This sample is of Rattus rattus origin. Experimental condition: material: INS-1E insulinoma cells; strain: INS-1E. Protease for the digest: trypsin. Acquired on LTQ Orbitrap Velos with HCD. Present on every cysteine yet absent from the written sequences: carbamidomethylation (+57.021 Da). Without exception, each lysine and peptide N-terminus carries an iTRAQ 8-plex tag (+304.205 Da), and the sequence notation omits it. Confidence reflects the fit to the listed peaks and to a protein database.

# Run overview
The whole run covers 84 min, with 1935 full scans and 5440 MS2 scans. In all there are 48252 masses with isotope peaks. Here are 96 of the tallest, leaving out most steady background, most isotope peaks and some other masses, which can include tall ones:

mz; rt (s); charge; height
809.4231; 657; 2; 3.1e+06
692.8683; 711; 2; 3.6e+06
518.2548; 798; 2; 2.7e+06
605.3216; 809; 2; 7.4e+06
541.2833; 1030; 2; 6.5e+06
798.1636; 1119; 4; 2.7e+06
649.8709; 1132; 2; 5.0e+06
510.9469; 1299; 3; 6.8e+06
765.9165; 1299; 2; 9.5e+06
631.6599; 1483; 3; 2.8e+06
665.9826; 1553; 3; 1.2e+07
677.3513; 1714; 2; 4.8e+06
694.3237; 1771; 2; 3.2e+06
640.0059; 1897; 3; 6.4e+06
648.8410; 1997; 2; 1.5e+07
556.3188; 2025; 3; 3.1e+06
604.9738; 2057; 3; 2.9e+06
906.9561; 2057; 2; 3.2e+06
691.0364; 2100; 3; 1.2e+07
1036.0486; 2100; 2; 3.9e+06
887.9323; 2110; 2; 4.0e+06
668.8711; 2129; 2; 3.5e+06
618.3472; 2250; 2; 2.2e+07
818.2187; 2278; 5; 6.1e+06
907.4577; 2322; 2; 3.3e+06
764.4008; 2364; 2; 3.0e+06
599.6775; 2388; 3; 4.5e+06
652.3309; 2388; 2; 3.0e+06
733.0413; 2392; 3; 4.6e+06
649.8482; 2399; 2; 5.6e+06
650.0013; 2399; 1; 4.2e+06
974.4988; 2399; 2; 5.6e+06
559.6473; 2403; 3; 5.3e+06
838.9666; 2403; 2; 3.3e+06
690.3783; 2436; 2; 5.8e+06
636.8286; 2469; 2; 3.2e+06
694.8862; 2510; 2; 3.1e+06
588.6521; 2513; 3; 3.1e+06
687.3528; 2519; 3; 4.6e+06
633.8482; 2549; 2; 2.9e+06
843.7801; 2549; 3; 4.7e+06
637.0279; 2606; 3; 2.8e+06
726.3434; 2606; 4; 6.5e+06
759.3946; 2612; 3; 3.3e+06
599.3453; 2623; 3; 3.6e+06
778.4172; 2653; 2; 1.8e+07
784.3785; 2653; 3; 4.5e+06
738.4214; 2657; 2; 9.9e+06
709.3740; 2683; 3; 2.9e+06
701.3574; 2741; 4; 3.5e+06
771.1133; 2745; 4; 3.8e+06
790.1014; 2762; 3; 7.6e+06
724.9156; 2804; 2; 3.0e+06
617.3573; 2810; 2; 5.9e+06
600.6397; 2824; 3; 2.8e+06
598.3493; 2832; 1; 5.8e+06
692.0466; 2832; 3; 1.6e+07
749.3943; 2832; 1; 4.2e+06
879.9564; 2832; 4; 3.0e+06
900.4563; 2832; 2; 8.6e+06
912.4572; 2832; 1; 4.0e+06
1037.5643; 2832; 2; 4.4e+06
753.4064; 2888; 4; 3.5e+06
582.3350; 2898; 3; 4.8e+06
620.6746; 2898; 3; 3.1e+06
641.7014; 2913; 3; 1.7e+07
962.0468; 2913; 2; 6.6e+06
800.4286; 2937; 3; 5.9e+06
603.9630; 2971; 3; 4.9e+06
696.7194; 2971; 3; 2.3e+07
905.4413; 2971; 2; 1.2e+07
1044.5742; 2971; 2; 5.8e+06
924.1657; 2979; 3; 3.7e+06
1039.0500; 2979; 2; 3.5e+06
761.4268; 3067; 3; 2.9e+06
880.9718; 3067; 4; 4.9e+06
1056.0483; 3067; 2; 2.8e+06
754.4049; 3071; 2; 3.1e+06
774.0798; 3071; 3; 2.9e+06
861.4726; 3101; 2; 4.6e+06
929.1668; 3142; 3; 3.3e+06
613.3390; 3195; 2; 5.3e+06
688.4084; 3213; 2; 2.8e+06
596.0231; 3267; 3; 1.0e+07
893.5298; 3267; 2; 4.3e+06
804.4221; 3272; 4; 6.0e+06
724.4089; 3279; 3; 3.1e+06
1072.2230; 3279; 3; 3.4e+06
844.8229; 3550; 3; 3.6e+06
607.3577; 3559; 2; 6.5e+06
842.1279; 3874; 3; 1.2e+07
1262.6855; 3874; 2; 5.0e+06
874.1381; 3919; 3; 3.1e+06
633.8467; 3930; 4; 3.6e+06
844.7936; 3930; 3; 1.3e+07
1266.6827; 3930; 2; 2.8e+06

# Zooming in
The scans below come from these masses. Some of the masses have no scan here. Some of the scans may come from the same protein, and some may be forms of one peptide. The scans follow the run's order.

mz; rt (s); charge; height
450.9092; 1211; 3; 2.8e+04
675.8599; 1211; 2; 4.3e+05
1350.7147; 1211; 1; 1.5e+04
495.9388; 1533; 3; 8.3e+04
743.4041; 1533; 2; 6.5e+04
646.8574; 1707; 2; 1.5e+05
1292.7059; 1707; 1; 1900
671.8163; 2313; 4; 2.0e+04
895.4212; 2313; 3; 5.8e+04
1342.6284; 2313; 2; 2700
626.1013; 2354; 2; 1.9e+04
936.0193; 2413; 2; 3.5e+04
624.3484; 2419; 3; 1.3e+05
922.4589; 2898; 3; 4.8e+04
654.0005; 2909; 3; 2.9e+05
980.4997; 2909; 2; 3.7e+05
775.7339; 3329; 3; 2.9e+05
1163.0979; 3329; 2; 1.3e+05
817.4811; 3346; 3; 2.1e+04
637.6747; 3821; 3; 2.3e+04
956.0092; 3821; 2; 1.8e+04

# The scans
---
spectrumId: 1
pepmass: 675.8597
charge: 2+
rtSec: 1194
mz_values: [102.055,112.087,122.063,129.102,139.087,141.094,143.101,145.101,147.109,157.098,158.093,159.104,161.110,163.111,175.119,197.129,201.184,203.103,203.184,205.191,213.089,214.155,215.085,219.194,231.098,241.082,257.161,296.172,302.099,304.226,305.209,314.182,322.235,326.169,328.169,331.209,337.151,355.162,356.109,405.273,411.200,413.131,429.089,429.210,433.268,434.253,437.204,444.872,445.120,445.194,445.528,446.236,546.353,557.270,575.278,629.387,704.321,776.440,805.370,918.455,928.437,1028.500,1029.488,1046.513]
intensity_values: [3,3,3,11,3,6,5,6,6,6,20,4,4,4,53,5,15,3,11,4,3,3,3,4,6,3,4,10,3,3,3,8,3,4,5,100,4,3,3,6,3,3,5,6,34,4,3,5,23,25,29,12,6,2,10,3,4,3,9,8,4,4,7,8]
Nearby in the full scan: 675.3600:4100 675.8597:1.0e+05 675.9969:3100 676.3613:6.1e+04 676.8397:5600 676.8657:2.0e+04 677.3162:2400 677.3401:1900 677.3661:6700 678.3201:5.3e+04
Call: QLTEEDGVR
Confidence: 0.99
Annotation: 175.119 = y1 | 331.209 = y3 | 446.236 = y4 | 575.278 = y5 | 704.321 = y6 | 805.370 = y7 | 918.455 = y8 | 433.268 = b1 | 546.353 = b2 | 776.440 = b4 | 158.093 = y1-NH3 | 257.161 = y2-NH3 | 314.182 = y3-NH3 | 429.210 = y4-NH3 | 557.270 = y5-H2O | 629.387 = b3-H2O | 405.273 = a1 | 129.102 = int GV-CO | 157.098 = int GV | 203.103 = int TE-CO | 213.089 = int TE-H2O | 231.098 = int TE | 302.099 = int EDG | 102.055 = imm(E) | 112.087 = imm(R-NH3) | 305.209 = tag ion

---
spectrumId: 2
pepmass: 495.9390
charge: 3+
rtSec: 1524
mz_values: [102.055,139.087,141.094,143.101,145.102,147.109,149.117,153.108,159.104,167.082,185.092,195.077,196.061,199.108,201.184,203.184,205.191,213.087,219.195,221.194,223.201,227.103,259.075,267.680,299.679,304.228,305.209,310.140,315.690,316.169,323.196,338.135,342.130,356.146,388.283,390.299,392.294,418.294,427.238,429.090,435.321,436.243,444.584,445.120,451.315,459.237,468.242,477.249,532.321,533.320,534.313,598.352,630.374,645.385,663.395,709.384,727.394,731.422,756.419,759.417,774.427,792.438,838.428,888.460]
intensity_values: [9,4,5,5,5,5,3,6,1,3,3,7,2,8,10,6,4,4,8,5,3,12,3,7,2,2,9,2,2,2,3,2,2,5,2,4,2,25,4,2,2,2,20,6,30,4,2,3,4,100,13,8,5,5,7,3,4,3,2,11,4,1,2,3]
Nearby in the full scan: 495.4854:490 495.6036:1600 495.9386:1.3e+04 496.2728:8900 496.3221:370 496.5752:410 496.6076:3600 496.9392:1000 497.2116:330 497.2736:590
Call: LDPEEM(ox)K
Confidence: 0.99
Annotation: 451.315 = y1 | 598.352 = y2 | 299.679 = y2++ | 727.394 = y3 | 477.249 = y5++ | 418.294 = b1 | 533.320 = b2 | 630.374 = b3 | 759.417 = b4 | 888.460 = b5 | 267.680 = y2-CH4SO++ | 663.395 = y3-CH4SO | 709.384 = y3-H2O | 792.438 = y4-CH4SO | 838.428 = y4-H2O | 468.242 = y5-H2O++ | 390.299 = a1 | 731.422 = a4 | 185.092 = int DP-CO | 199.108 = int PE-CO | 213.087 = int DP | 227.103 = int PE | 338.135 = int PEE-H2O | 342.130 = int DPE | 356.146 = int PEE | 102.055 = imm(E) | 305.209 = tag ion

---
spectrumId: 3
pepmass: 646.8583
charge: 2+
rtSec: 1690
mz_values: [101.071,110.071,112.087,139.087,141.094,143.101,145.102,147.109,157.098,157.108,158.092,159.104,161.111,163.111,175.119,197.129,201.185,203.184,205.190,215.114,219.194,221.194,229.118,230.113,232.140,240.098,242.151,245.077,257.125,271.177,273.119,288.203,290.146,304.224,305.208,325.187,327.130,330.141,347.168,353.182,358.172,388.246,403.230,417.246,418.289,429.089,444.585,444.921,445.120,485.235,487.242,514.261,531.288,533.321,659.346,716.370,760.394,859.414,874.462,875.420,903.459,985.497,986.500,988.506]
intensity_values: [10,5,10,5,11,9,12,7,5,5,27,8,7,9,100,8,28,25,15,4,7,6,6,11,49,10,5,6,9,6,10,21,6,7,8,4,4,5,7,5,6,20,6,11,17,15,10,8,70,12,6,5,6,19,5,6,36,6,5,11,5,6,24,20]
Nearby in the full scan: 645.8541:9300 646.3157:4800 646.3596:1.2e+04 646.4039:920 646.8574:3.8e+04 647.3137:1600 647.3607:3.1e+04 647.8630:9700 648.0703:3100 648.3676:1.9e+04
Call: IDTQQLDR
Confidence: 0.99
Annotation: 175.119 = y1 | 290.146 = y2 | 403.230 = y3 | 531.288 = y4 | 659.346 = y5 | 760.394 = y6 | 875.420 = y7 | 533.321 = b2 | 157.108 = y1-H2O | 158.092 = y1-NH3 | 273.119 = y2-NH3 | 514.261 = y4-NH3 | 358.172 = int TQQ | 485.235 = int QQLD | 101.071 = imm(Q) | 112.087 = imm(R-NH3) | 305.208 = tag ion

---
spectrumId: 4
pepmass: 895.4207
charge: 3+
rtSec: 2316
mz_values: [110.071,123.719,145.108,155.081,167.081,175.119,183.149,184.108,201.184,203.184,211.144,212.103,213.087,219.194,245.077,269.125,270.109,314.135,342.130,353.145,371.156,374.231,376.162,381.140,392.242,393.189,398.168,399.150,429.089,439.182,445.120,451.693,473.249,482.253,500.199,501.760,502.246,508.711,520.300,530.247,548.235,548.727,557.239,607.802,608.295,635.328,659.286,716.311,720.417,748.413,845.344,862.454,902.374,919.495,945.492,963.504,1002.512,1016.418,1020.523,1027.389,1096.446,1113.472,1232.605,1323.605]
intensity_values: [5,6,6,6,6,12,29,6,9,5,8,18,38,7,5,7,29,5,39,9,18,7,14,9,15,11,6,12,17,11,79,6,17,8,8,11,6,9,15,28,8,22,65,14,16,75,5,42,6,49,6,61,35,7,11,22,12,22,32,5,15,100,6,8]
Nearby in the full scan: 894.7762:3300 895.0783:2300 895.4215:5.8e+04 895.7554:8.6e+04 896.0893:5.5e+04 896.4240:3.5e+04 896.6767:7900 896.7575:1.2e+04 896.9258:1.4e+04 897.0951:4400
Call: SQDLNTGPDEPLPNGEGEHW(diox)R
Confidence: 0.90
Annotation: 175.119 = y1 | 393.189 = y2 | 530.247 = y3 | 659.286 = y4 | 716.311 = y5 | 845.344 = y6 | 902.374 = y7 | 451.693 = y7++ | 1016.418 = y8 | 508.711 = y8++ | 1113.472 = y9 | 557.239 = y9++ | 1323.605 = y11 | 392.242 = b1 | 520.300 = b2 | 635.328 = b3 | 748.413 = b4 | 862.454 = b5 | 963.504 = b6 | 1020.523 = b7 | 1232.605 = b9 | 376.162 = y2-NH3 | 500.199 = y8-NH3++ | 1096.446 = y9-NH3 | 548.235 = y9-H2O++ | 548.727 = y9-NH3++ | 945.492 = b6-H2O | 1002.512 = b7-H2O | 720.417 = a4 | 155.081 = int GP | 183.149 = int PL-CO | 184.108 = int PN-CO | 211.144 = int PL | 212.103 = int PN | 213.087 = int PD | 245.077 = int DE | 269.125 = int PNG | 270.109 = int GPD | 342.130 = int PDE | 371.156 = int TGPD | 398.168 = int PNGE | 399.150 = int GPDE | 439.182 = int PDEP | 608.295 = int PLPNGE | 110.071 = imm(H)

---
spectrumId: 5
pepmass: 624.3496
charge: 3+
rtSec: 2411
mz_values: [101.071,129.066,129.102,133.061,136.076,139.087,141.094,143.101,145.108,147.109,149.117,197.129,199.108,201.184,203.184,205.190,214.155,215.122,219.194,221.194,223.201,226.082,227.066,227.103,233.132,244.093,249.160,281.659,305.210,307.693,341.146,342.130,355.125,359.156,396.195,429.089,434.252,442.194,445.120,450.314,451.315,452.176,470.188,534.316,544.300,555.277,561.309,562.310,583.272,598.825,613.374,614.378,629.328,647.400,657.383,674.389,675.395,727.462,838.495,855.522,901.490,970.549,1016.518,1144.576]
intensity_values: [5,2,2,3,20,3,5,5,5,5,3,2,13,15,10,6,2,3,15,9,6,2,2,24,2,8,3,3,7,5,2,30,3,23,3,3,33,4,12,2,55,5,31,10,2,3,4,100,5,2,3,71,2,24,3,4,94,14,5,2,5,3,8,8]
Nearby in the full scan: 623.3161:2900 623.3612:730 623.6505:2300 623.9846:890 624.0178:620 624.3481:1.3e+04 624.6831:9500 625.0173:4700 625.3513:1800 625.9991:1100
Call: EQIPEDQLYK
Confidence: 0.99
Annotation: 451.315 = y1 | 614.378 = y2 | 307.693 = y2++ | 727.462 = y3 | 855.522 = y4 | 970.549 = y5 | 598.825 = y7++ | 434.252 = b1 | 562.310 = b2 | 675.395 = b3 | 901.490 = b5 | 1016.518 = b6 | 1144.576 = b7 | 838.495 = y4-NH3 | 544.300 = b2-H2O | 657.383 = b3-H2O | 534.316 = a2 | 647.400 = a3 | 199.108 = int PE-CO | 227.103 = int PE | 244.093 = int DQ | 342.130 = int PED | 470.188 = int PEDQ | 583.272 = int PEDQL | 101.071 = imm(Q) | 136.076 = imm(Y) | 305.210 = tag ion

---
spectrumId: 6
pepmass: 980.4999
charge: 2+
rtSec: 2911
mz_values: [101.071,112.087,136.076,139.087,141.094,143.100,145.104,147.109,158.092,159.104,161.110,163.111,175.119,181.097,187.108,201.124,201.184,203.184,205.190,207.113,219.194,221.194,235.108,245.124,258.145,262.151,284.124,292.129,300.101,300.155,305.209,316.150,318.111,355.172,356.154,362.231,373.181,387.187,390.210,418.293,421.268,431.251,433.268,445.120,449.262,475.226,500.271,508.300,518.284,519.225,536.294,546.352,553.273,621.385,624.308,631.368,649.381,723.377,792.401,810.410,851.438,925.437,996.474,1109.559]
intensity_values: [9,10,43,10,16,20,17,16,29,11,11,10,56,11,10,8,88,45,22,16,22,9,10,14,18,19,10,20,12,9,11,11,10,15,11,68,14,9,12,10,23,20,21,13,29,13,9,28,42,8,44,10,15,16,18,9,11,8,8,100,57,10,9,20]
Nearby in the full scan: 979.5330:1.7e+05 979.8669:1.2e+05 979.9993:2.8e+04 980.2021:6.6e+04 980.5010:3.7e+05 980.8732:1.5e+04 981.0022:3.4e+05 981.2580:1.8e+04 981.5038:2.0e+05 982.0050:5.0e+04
Call: GSSISDLADSVAYQSR
Confidence: 0.99
Annotation: 175.119 = y1 | 262.151 = y2 | 390.210 = y3 | 553.273 = y4 | 624.308 = y5 | 723.377 = y6 | 810.410 = y7 | 925.437 = y8 | 996.474 = y9 | 1109.559 = y10 | 362.231 = b1 | 449.262 = b2 | 536.294 = b3 | 649.381 = b4 | 851.438 = b6 | 158.092 = y1-NH3 | 245.124 = y2-NH3 | 373.181 = y3-NH3 | 792.401 = y7-H2O | 431.251 = b2-H2O | 518.284 = b3-H2O | 631.368 = b4-H2O | 421.268 = a2 | 508.300 = a3 | 621.385 = a4 | 187.108 = int SV | 201.124 = int SI | 207.113 = int AY-CO | 235.108 = int AY | 258.145 = int SVA | 292.129 = int YQ | 300.155 = int DLA | 316.150 = int ISD | 387.187 = int SDLA | 101.071 = imm(Q) | 112.087 = imm(R-NH3) | 136.076 = imm(Y) | 305.209 = tag ion

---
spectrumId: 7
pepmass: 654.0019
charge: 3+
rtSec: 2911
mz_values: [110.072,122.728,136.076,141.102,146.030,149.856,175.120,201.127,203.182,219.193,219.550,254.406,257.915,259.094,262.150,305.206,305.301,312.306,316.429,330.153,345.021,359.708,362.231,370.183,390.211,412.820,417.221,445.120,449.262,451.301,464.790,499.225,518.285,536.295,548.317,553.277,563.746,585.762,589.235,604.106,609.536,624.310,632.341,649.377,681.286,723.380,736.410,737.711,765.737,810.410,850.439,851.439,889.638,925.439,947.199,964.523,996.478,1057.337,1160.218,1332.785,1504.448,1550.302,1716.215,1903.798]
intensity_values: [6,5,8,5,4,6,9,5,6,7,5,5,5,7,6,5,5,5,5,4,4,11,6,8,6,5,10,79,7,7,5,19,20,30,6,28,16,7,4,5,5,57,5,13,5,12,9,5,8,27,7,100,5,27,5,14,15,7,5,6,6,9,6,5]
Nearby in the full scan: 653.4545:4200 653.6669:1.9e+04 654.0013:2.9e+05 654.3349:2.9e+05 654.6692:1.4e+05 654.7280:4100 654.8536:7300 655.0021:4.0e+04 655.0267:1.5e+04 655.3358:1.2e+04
The same neutral mass as scan 6, in a different charge state and at about the same time. Recurring here: scan 6's y2, y3, y4, y5, y6, y7, y8 and y9.
Call: GSSISDLADSVAYQSR
Confidence: 0.99
Annotation: 175.120 = y1 | 262.150 = y2 | 390.211 = y3 | 553.277 = y4 | 624.310 = y5 | 723.380 = y6 | 810.410 = y7 | 925.439 = y8 | 996.478 = y9 | 362.231 = b1 | 449.262 = b2 | 536.295 = b3 | 649.377 = b4 | 736.410 = b5 | 851.439 = b6 | 964.523 = b7 | 518.285 = b3-H2O | 201.127 = int SI | 136.076 = imm(Y)

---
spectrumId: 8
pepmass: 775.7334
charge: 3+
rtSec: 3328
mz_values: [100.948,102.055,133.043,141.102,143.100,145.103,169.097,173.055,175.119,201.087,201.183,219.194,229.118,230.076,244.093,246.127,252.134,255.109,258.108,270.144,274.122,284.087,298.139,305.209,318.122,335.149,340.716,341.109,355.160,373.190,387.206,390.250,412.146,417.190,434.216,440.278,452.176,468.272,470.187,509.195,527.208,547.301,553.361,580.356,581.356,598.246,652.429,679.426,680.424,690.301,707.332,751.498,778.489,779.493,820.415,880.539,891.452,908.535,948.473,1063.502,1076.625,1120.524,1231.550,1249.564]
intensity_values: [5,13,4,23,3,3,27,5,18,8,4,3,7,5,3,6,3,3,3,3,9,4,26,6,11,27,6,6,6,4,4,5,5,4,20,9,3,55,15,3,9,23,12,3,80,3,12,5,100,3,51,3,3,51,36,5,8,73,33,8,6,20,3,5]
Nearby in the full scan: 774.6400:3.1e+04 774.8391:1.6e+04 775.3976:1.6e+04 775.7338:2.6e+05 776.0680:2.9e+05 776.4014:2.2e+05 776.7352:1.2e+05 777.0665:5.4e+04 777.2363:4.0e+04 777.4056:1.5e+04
Call: YLVVEPAEGDGALCLVCR
Confidence: 0.99
Annotation: 175.119 = y1 | 335.149 = y2 | 434.216 = y3 | 547.301 = y4 | 707.332 = y5 | 820.415 = y6 | 891.452 = y7 | 948.473 = y8 | 1063.502 = y9 | 1120.524 = y10 | 1249.564 = y11 | 468.272 = b1 | 581.356 = b2 | 680.424 = b3 | 779.493 = b4 | 908.535 = b5 | 1076.625 = b7 | 318.122 = y2-NH3 | 417.190 = y3-NH3 | 690.301 = y5-NH3 | 1231.550 = y11-H2O | 440.278 = a1 | 553.361 = a2 | 652.429 = a3 | 751.498 = a4 | 880.539 = a5 | 141.102 = int PA-CO | 169.097 = int PA | 173.055 = int GD | 201.087 = int AE | 229.118 = int VE | 230.076 = int GDG | 244.093 = int DGA | 246.127 = int LC-CO | 258.108 = int AEG | 274.122 = int LC | 298.139 = int EPA | 355.160 = int PAEG | 373.190 = int CLV | 387.206 = int LCL | 470.187 = int PAEGD | 527.208 = int PAEGDG | 102.055 = imm(E) | 133.043 = imm(C(cam)) | 305.209 = tag ion

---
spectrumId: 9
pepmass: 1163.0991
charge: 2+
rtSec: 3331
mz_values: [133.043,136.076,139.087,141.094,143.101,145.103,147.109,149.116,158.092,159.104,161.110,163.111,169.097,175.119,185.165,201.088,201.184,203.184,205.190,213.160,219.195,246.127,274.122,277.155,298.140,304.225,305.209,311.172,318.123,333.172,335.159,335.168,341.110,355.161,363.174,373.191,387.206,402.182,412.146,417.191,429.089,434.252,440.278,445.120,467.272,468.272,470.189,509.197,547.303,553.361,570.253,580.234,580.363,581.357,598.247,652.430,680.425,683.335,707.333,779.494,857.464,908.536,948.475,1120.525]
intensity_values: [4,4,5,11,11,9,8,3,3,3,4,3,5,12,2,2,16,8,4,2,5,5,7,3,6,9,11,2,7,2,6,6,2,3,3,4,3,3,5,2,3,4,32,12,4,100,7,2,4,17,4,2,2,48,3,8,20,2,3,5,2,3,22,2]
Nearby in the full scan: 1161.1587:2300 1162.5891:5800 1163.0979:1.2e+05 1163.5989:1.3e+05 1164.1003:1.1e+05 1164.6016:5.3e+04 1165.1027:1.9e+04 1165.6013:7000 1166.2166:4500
Same neutral mass as scan 8, at another charge and at about the same time. Shared peaks include scan 8's b3, b4, b5, y1, y4, y5, y8 and y10.
Call: YLVVEPAEGDGALCLVCR
Confidence: 0.99
Annotation: 175.119 = y1 | 547.303 = y4 | 707.333 = y5 | 948.475 = y8 | 1120.525 = y10 | 468.272 = b1 | 581.357 = b2 | 680.425 = b3 | 779.494 = b4 | 908.536 = b5 | 158.092 = y1-NH3 | 318.123 = y2-NH3 | 417.191 = y3-NH3 | 440.278 = a1 | 553.361 = a2 | 652.430 = a3 | 169.097 = int PA | 185.165 = int LV-CO | 201.088 = int AE | 213.160 = int LV | 246.127 = int LC-CO | 274.122 = int LC | 298.140 = int EPA | 355.161 = int PAEG | 373.191 = int CLV | 387.206 = int LCL | 402.182 = int GALC | 470.189 = int PAEGD | 133.043 = imm(C(cam)) | 136.076 = imm(Y) | 305.209 = tag ion

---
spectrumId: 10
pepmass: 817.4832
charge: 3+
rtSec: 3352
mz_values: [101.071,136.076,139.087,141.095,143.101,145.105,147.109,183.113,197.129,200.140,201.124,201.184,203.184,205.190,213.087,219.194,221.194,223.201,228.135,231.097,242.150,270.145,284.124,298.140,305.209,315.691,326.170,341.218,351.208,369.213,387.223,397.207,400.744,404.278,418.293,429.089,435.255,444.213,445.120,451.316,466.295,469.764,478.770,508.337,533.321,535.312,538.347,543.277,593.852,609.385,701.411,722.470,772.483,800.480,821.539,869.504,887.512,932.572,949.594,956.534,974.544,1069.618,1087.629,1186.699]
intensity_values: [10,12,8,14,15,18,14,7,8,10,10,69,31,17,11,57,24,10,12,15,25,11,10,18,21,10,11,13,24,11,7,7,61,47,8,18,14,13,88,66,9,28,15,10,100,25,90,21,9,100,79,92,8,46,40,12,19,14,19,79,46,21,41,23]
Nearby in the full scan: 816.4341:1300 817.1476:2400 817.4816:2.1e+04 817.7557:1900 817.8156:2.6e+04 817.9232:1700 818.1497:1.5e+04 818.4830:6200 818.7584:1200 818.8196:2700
Call: VEPAVSSIVN(deam)SIQVLASK
Confidence: 0.85
Annotation: 451.316 = y1 | 538.347 = y2 | 609.385 = y3 | 722.470 = y4 | 821.539 = y5 | 949.594 = y6 | 404.278 = b1 | 533.321 = b2 | 701.411 = b4 | 800.480 = b5 | 887.512 = b6 | 974.544 = b7 | 1087.629 = b8 | 1186.699 = b9 | 932.572 = y6-NH3 | 466.295 = y6-H2O++ | 869.504 = b6-H2O | 956.534 = b7-H2O | 1069.618 = b8-H2O | 772.483 = a5 | 183.113 = int SI-H2O | 200.140 = int QV-CO | 201.124 = int SI | 228.135 = int QV | 242.150 = int IQ | 298.140 = int EPA | 341.218 = int IQV | 387.223 = int VSSI | 397.207 = int EPAV | 444.213 = int N(deam)SIQ | 101.071 = imm(Q) | 305.209 = tag ion

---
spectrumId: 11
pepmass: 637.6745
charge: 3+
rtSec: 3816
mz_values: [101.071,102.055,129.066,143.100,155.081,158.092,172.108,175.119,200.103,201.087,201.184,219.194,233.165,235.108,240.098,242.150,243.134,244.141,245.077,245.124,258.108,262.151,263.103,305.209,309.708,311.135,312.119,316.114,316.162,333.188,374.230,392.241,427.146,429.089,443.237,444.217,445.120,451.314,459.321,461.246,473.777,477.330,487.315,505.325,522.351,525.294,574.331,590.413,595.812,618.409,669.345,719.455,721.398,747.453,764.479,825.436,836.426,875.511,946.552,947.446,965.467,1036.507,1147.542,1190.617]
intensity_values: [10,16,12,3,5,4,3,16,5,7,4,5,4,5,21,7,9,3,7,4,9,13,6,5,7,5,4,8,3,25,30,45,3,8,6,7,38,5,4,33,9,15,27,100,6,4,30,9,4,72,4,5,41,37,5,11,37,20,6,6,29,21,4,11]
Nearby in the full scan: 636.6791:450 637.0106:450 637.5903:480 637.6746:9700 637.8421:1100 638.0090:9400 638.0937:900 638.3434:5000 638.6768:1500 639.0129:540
Call: SIIEQAEDFLQASR
Confidence: 0.99
Annotation: 175.119 = y1 | 262.151 = y2 | 333.188 = y3 | 461.246 = y4 | 574.331 = y5 | 721.398 = y6 | 836.426 = y7 | 965.467 = y8 | 1036.507 = y9 | 392.241 = b1 | 505.325 = b2 | 618.409 = b3 | 747.453 = b4 | 875.511 = b5 | 946.552 = b6 | 1190.617 = b8 | 158.092 = y1-NH3 | 244.141 = y2-H2O | 245.124 = y2-NH3 | 316.162 = y3-NH3 | 443.237 = y4-H2O | 444.217 = y4-NH3 | 1147.542 = y10-NH3 | 487.315 = b2-H2O | 477.330 = a2 | 590.413 = a3 | 719.455 = a4 | 172.108 = int QA-CO | 200.103 = int QA | 201.087 = int AE | 235.108 = int DF-CO | 240.098 = int EQ-H2O | 242.150 = int LQ | 243.134 = int IE | 245.077 = int ED | 258.108 = int EQ | 263.103 = int DF | 316.114 = int AED | 101.071 = imm(Q) | 102.055 = imm(E) | 305.209 = tag ion

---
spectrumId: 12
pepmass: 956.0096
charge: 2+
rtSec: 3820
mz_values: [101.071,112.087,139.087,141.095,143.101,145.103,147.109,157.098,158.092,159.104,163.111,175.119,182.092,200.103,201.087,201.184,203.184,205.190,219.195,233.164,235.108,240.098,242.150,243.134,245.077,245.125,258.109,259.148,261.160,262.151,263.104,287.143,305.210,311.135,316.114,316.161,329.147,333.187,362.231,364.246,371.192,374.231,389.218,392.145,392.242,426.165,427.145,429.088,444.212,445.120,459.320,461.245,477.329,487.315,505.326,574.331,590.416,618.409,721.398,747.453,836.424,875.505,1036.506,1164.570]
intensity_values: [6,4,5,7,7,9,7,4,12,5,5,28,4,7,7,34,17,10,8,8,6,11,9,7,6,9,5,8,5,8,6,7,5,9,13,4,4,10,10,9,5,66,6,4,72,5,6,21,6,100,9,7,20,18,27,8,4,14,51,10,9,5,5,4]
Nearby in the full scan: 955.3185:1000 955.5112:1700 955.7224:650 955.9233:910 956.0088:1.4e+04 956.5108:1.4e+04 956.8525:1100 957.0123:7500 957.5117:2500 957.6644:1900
Same neutral mass as scan 11, in a different charge state and at about the same time. Shared peaks include that scan's y1, y2, y3, y4, y5, y6, y7 and y9.
Call: SIIEQAEDFLQASR
Confidence: 0.99
Annotation: 175.119 = y1 | 262.151 = y2 | 333.187 = y3 | 461.245 = y4 | 574.331 = y5 | 721.398 = y6 | 836.424 = y7 | 1036.506 = y9 | 1164.570 = y10 | 392.242 = b1 | 505.326 = b2 | 618.409 = b3 | 747.453 = b4 | 875.505 = b5 | 158.092 = y1-NH3 | 245.125 = y2-NH3 | 316.161 = y3-NH3 | 487.315 = b2-H2O | 364.246 = a1 | 477.329 = a2 | 590.416 = a3 | 200.103 = int QA | 201.087 = int AE | 233.164 = int FL-CO | 235.108 = int DF-CO | 240.098 = int EQ-H2O | 242.150 = int LQ | 243.134 = int IE | 245.077 = int ED | 258.109 = int EQ | 261.160 = int FL | 263.104 = int DF | 311.135 = int EQA-H2O | 316.114 = int AED | 329.147 = int EQA | 371.192 = int IEQ | 389.218 = int FLQ | 392.145 = int EDF | 101.071 = imm(Q) | 112.087 = imm(R-NH3) | 305.210 = tag ion

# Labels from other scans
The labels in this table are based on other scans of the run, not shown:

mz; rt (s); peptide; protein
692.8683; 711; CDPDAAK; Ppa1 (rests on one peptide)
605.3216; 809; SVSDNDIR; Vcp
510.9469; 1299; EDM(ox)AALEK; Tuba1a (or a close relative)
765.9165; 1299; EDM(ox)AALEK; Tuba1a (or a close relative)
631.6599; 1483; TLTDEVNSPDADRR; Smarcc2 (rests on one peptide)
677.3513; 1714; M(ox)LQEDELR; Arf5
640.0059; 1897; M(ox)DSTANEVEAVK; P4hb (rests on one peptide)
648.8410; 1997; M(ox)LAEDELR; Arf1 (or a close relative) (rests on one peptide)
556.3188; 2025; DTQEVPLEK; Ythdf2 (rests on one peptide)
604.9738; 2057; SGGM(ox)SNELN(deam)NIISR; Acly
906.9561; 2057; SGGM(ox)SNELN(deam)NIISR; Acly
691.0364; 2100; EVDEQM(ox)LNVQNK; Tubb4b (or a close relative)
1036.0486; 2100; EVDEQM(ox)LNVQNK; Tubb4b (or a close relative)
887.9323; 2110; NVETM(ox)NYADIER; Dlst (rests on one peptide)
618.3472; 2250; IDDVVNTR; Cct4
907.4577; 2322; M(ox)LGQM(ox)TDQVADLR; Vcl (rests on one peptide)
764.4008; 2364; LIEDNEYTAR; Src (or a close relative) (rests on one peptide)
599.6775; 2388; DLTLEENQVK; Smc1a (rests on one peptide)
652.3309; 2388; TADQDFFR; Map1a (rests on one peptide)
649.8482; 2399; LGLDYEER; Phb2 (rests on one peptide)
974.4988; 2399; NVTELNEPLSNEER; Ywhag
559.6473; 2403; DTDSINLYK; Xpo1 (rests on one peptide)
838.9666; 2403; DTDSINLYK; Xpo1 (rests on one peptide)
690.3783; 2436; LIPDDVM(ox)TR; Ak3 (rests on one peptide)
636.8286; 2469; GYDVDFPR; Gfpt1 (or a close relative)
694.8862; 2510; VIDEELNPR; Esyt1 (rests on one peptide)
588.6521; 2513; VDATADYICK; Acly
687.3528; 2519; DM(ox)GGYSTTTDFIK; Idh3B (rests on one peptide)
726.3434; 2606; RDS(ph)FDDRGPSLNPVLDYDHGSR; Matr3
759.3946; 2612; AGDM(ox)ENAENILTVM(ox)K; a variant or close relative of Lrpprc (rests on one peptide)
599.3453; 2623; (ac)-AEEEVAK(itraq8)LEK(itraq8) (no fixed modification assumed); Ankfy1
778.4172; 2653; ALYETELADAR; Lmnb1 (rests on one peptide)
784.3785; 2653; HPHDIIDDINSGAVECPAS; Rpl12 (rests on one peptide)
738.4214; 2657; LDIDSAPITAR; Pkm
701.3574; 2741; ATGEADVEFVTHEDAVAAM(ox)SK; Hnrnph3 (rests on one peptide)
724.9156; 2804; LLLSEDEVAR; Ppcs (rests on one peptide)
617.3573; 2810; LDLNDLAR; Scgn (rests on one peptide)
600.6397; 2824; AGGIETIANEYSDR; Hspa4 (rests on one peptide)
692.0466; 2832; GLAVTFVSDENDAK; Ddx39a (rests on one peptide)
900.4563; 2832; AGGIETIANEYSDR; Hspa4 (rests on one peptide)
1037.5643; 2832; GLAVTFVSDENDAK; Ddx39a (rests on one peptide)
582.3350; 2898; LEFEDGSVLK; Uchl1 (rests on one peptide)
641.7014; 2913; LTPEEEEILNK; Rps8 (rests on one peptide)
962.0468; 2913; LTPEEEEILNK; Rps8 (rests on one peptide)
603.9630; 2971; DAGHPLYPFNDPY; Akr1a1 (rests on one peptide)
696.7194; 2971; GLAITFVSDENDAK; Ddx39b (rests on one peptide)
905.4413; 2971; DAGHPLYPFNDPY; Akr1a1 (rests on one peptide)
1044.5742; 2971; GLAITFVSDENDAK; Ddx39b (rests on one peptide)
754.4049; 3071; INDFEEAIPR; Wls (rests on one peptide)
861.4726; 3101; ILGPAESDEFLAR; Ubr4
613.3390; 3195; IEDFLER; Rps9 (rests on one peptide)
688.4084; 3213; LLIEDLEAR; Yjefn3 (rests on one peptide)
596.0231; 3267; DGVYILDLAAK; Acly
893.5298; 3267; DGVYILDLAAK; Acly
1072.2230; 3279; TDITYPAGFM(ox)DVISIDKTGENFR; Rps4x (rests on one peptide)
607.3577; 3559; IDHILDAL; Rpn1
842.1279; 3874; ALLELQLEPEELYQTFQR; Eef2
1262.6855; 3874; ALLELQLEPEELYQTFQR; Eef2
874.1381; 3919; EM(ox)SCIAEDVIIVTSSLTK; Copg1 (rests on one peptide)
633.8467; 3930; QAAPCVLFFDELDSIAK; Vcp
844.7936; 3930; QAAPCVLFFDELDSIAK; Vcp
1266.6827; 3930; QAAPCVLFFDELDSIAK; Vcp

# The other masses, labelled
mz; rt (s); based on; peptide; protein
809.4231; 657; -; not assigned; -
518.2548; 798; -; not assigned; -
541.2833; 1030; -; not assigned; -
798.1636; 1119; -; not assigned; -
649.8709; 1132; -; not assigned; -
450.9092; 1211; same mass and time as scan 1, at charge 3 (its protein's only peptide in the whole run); QLTEEDGVR; Acaca (rests on one peptide)
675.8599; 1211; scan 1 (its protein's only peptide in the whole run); QLTEEDGVR; Acaca (rests on one peptide)
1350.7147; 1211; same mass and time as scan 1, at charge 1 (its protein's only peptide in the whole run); QLTEEDGVR; Acaca (rests on one peptide)
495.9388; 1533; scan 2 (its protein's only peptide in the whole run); LDPEEM(ox)K; Tomm5 (rests on one peptide)
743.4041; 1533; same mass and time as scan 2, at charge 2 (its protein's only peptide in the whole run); LDPEEM(ox)K; Tomm5 (rests on one peptide)
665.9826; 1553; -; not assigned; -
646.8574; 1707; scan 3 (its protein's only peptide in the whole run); IDTQQLDR; Pcm1 (rests on one peptide)
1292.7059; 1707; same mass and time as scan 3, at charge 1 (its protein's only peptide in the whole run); IDTQQLDR; Pcm1 (rests on one peptide)
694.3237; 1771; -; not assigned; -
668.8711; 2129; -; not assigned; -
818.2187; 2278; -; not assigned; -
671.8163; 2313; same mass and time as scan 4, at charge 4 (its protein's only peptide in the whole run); SQDLNTGPDEPLPNGEGEHW(diox)R; Rtn2 (rests on one peptide)
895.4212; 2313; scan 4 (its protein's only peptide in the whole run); SQDLNTGPDEPLPNGEGEHW(diox)R; Rtn2 (rests on one peptide)
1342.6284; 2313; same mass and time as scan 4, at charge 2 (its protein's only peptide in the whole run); SQDLNTGPDEPLPNGEGEHW(diox)R; Rtn2 (rests on one peptide)
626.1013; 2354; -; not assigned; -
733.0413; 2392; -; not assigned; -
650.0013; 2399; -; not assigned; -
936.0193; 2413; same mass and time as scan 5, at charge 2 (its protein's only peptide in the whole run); EQIPEDQLYK; Atp2b3 (rests on one peptide)
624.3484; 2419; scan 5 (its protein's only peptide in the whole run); EQIPEDQLYK; Atp2b3 (rests on one peptide)
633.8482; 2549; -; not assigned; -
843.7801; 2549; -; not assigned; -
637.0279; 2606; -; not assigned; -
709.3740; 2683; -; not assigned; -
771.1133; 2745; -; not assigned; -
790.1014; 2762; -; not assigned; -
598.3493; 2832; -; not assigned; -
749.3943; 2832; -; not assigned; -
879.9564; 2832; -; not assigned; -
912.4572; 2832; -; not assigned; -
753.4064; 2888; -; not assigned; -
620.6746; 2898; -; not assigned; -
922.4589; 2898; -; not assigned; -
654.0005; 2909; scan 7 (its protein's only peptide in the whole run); GSSISDLADSVAYQSR; Akap9 (rests on one peptide)
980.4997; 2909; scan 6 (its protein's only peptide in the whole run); GSSISDLADSVAYQSR; Akap9 (rests on one peptide)
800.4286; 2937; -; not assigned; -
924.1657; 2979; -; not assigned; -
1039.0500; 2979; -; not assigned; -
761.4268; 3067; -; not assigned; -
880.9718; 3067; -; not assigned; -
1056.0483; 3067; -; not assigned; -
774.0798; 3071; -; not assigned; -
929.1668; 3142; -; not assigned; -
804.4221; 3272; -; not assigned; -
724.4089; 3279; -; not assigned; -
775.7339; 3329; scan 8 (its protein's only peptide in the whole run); YLVVEPAEGDGALCLVCR; Epm2aip1 (rests on one peptide)
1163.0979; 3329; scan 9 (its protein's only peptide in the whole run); YLVVEPAEGDGALCLVCR; Epm2aip1 (rests on one peptide)
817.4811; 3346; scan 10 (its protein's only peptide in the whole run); VEPAVSSIVN(deam)SIQVLASK; Rrbp1 (rests on one peptide)
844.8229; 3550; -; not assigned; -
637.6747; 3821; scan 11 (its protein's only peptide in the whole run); SIIEQAEDFLQASR; UPF0415 protein C7orf25 homolog (Q5M888) (rests on one peptide)
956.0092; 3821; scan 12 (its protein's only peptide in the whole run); SIIEQAEDFLQASR; UPF0415 protein C7orf25 homolog (Q5M888) (rests on one peptide)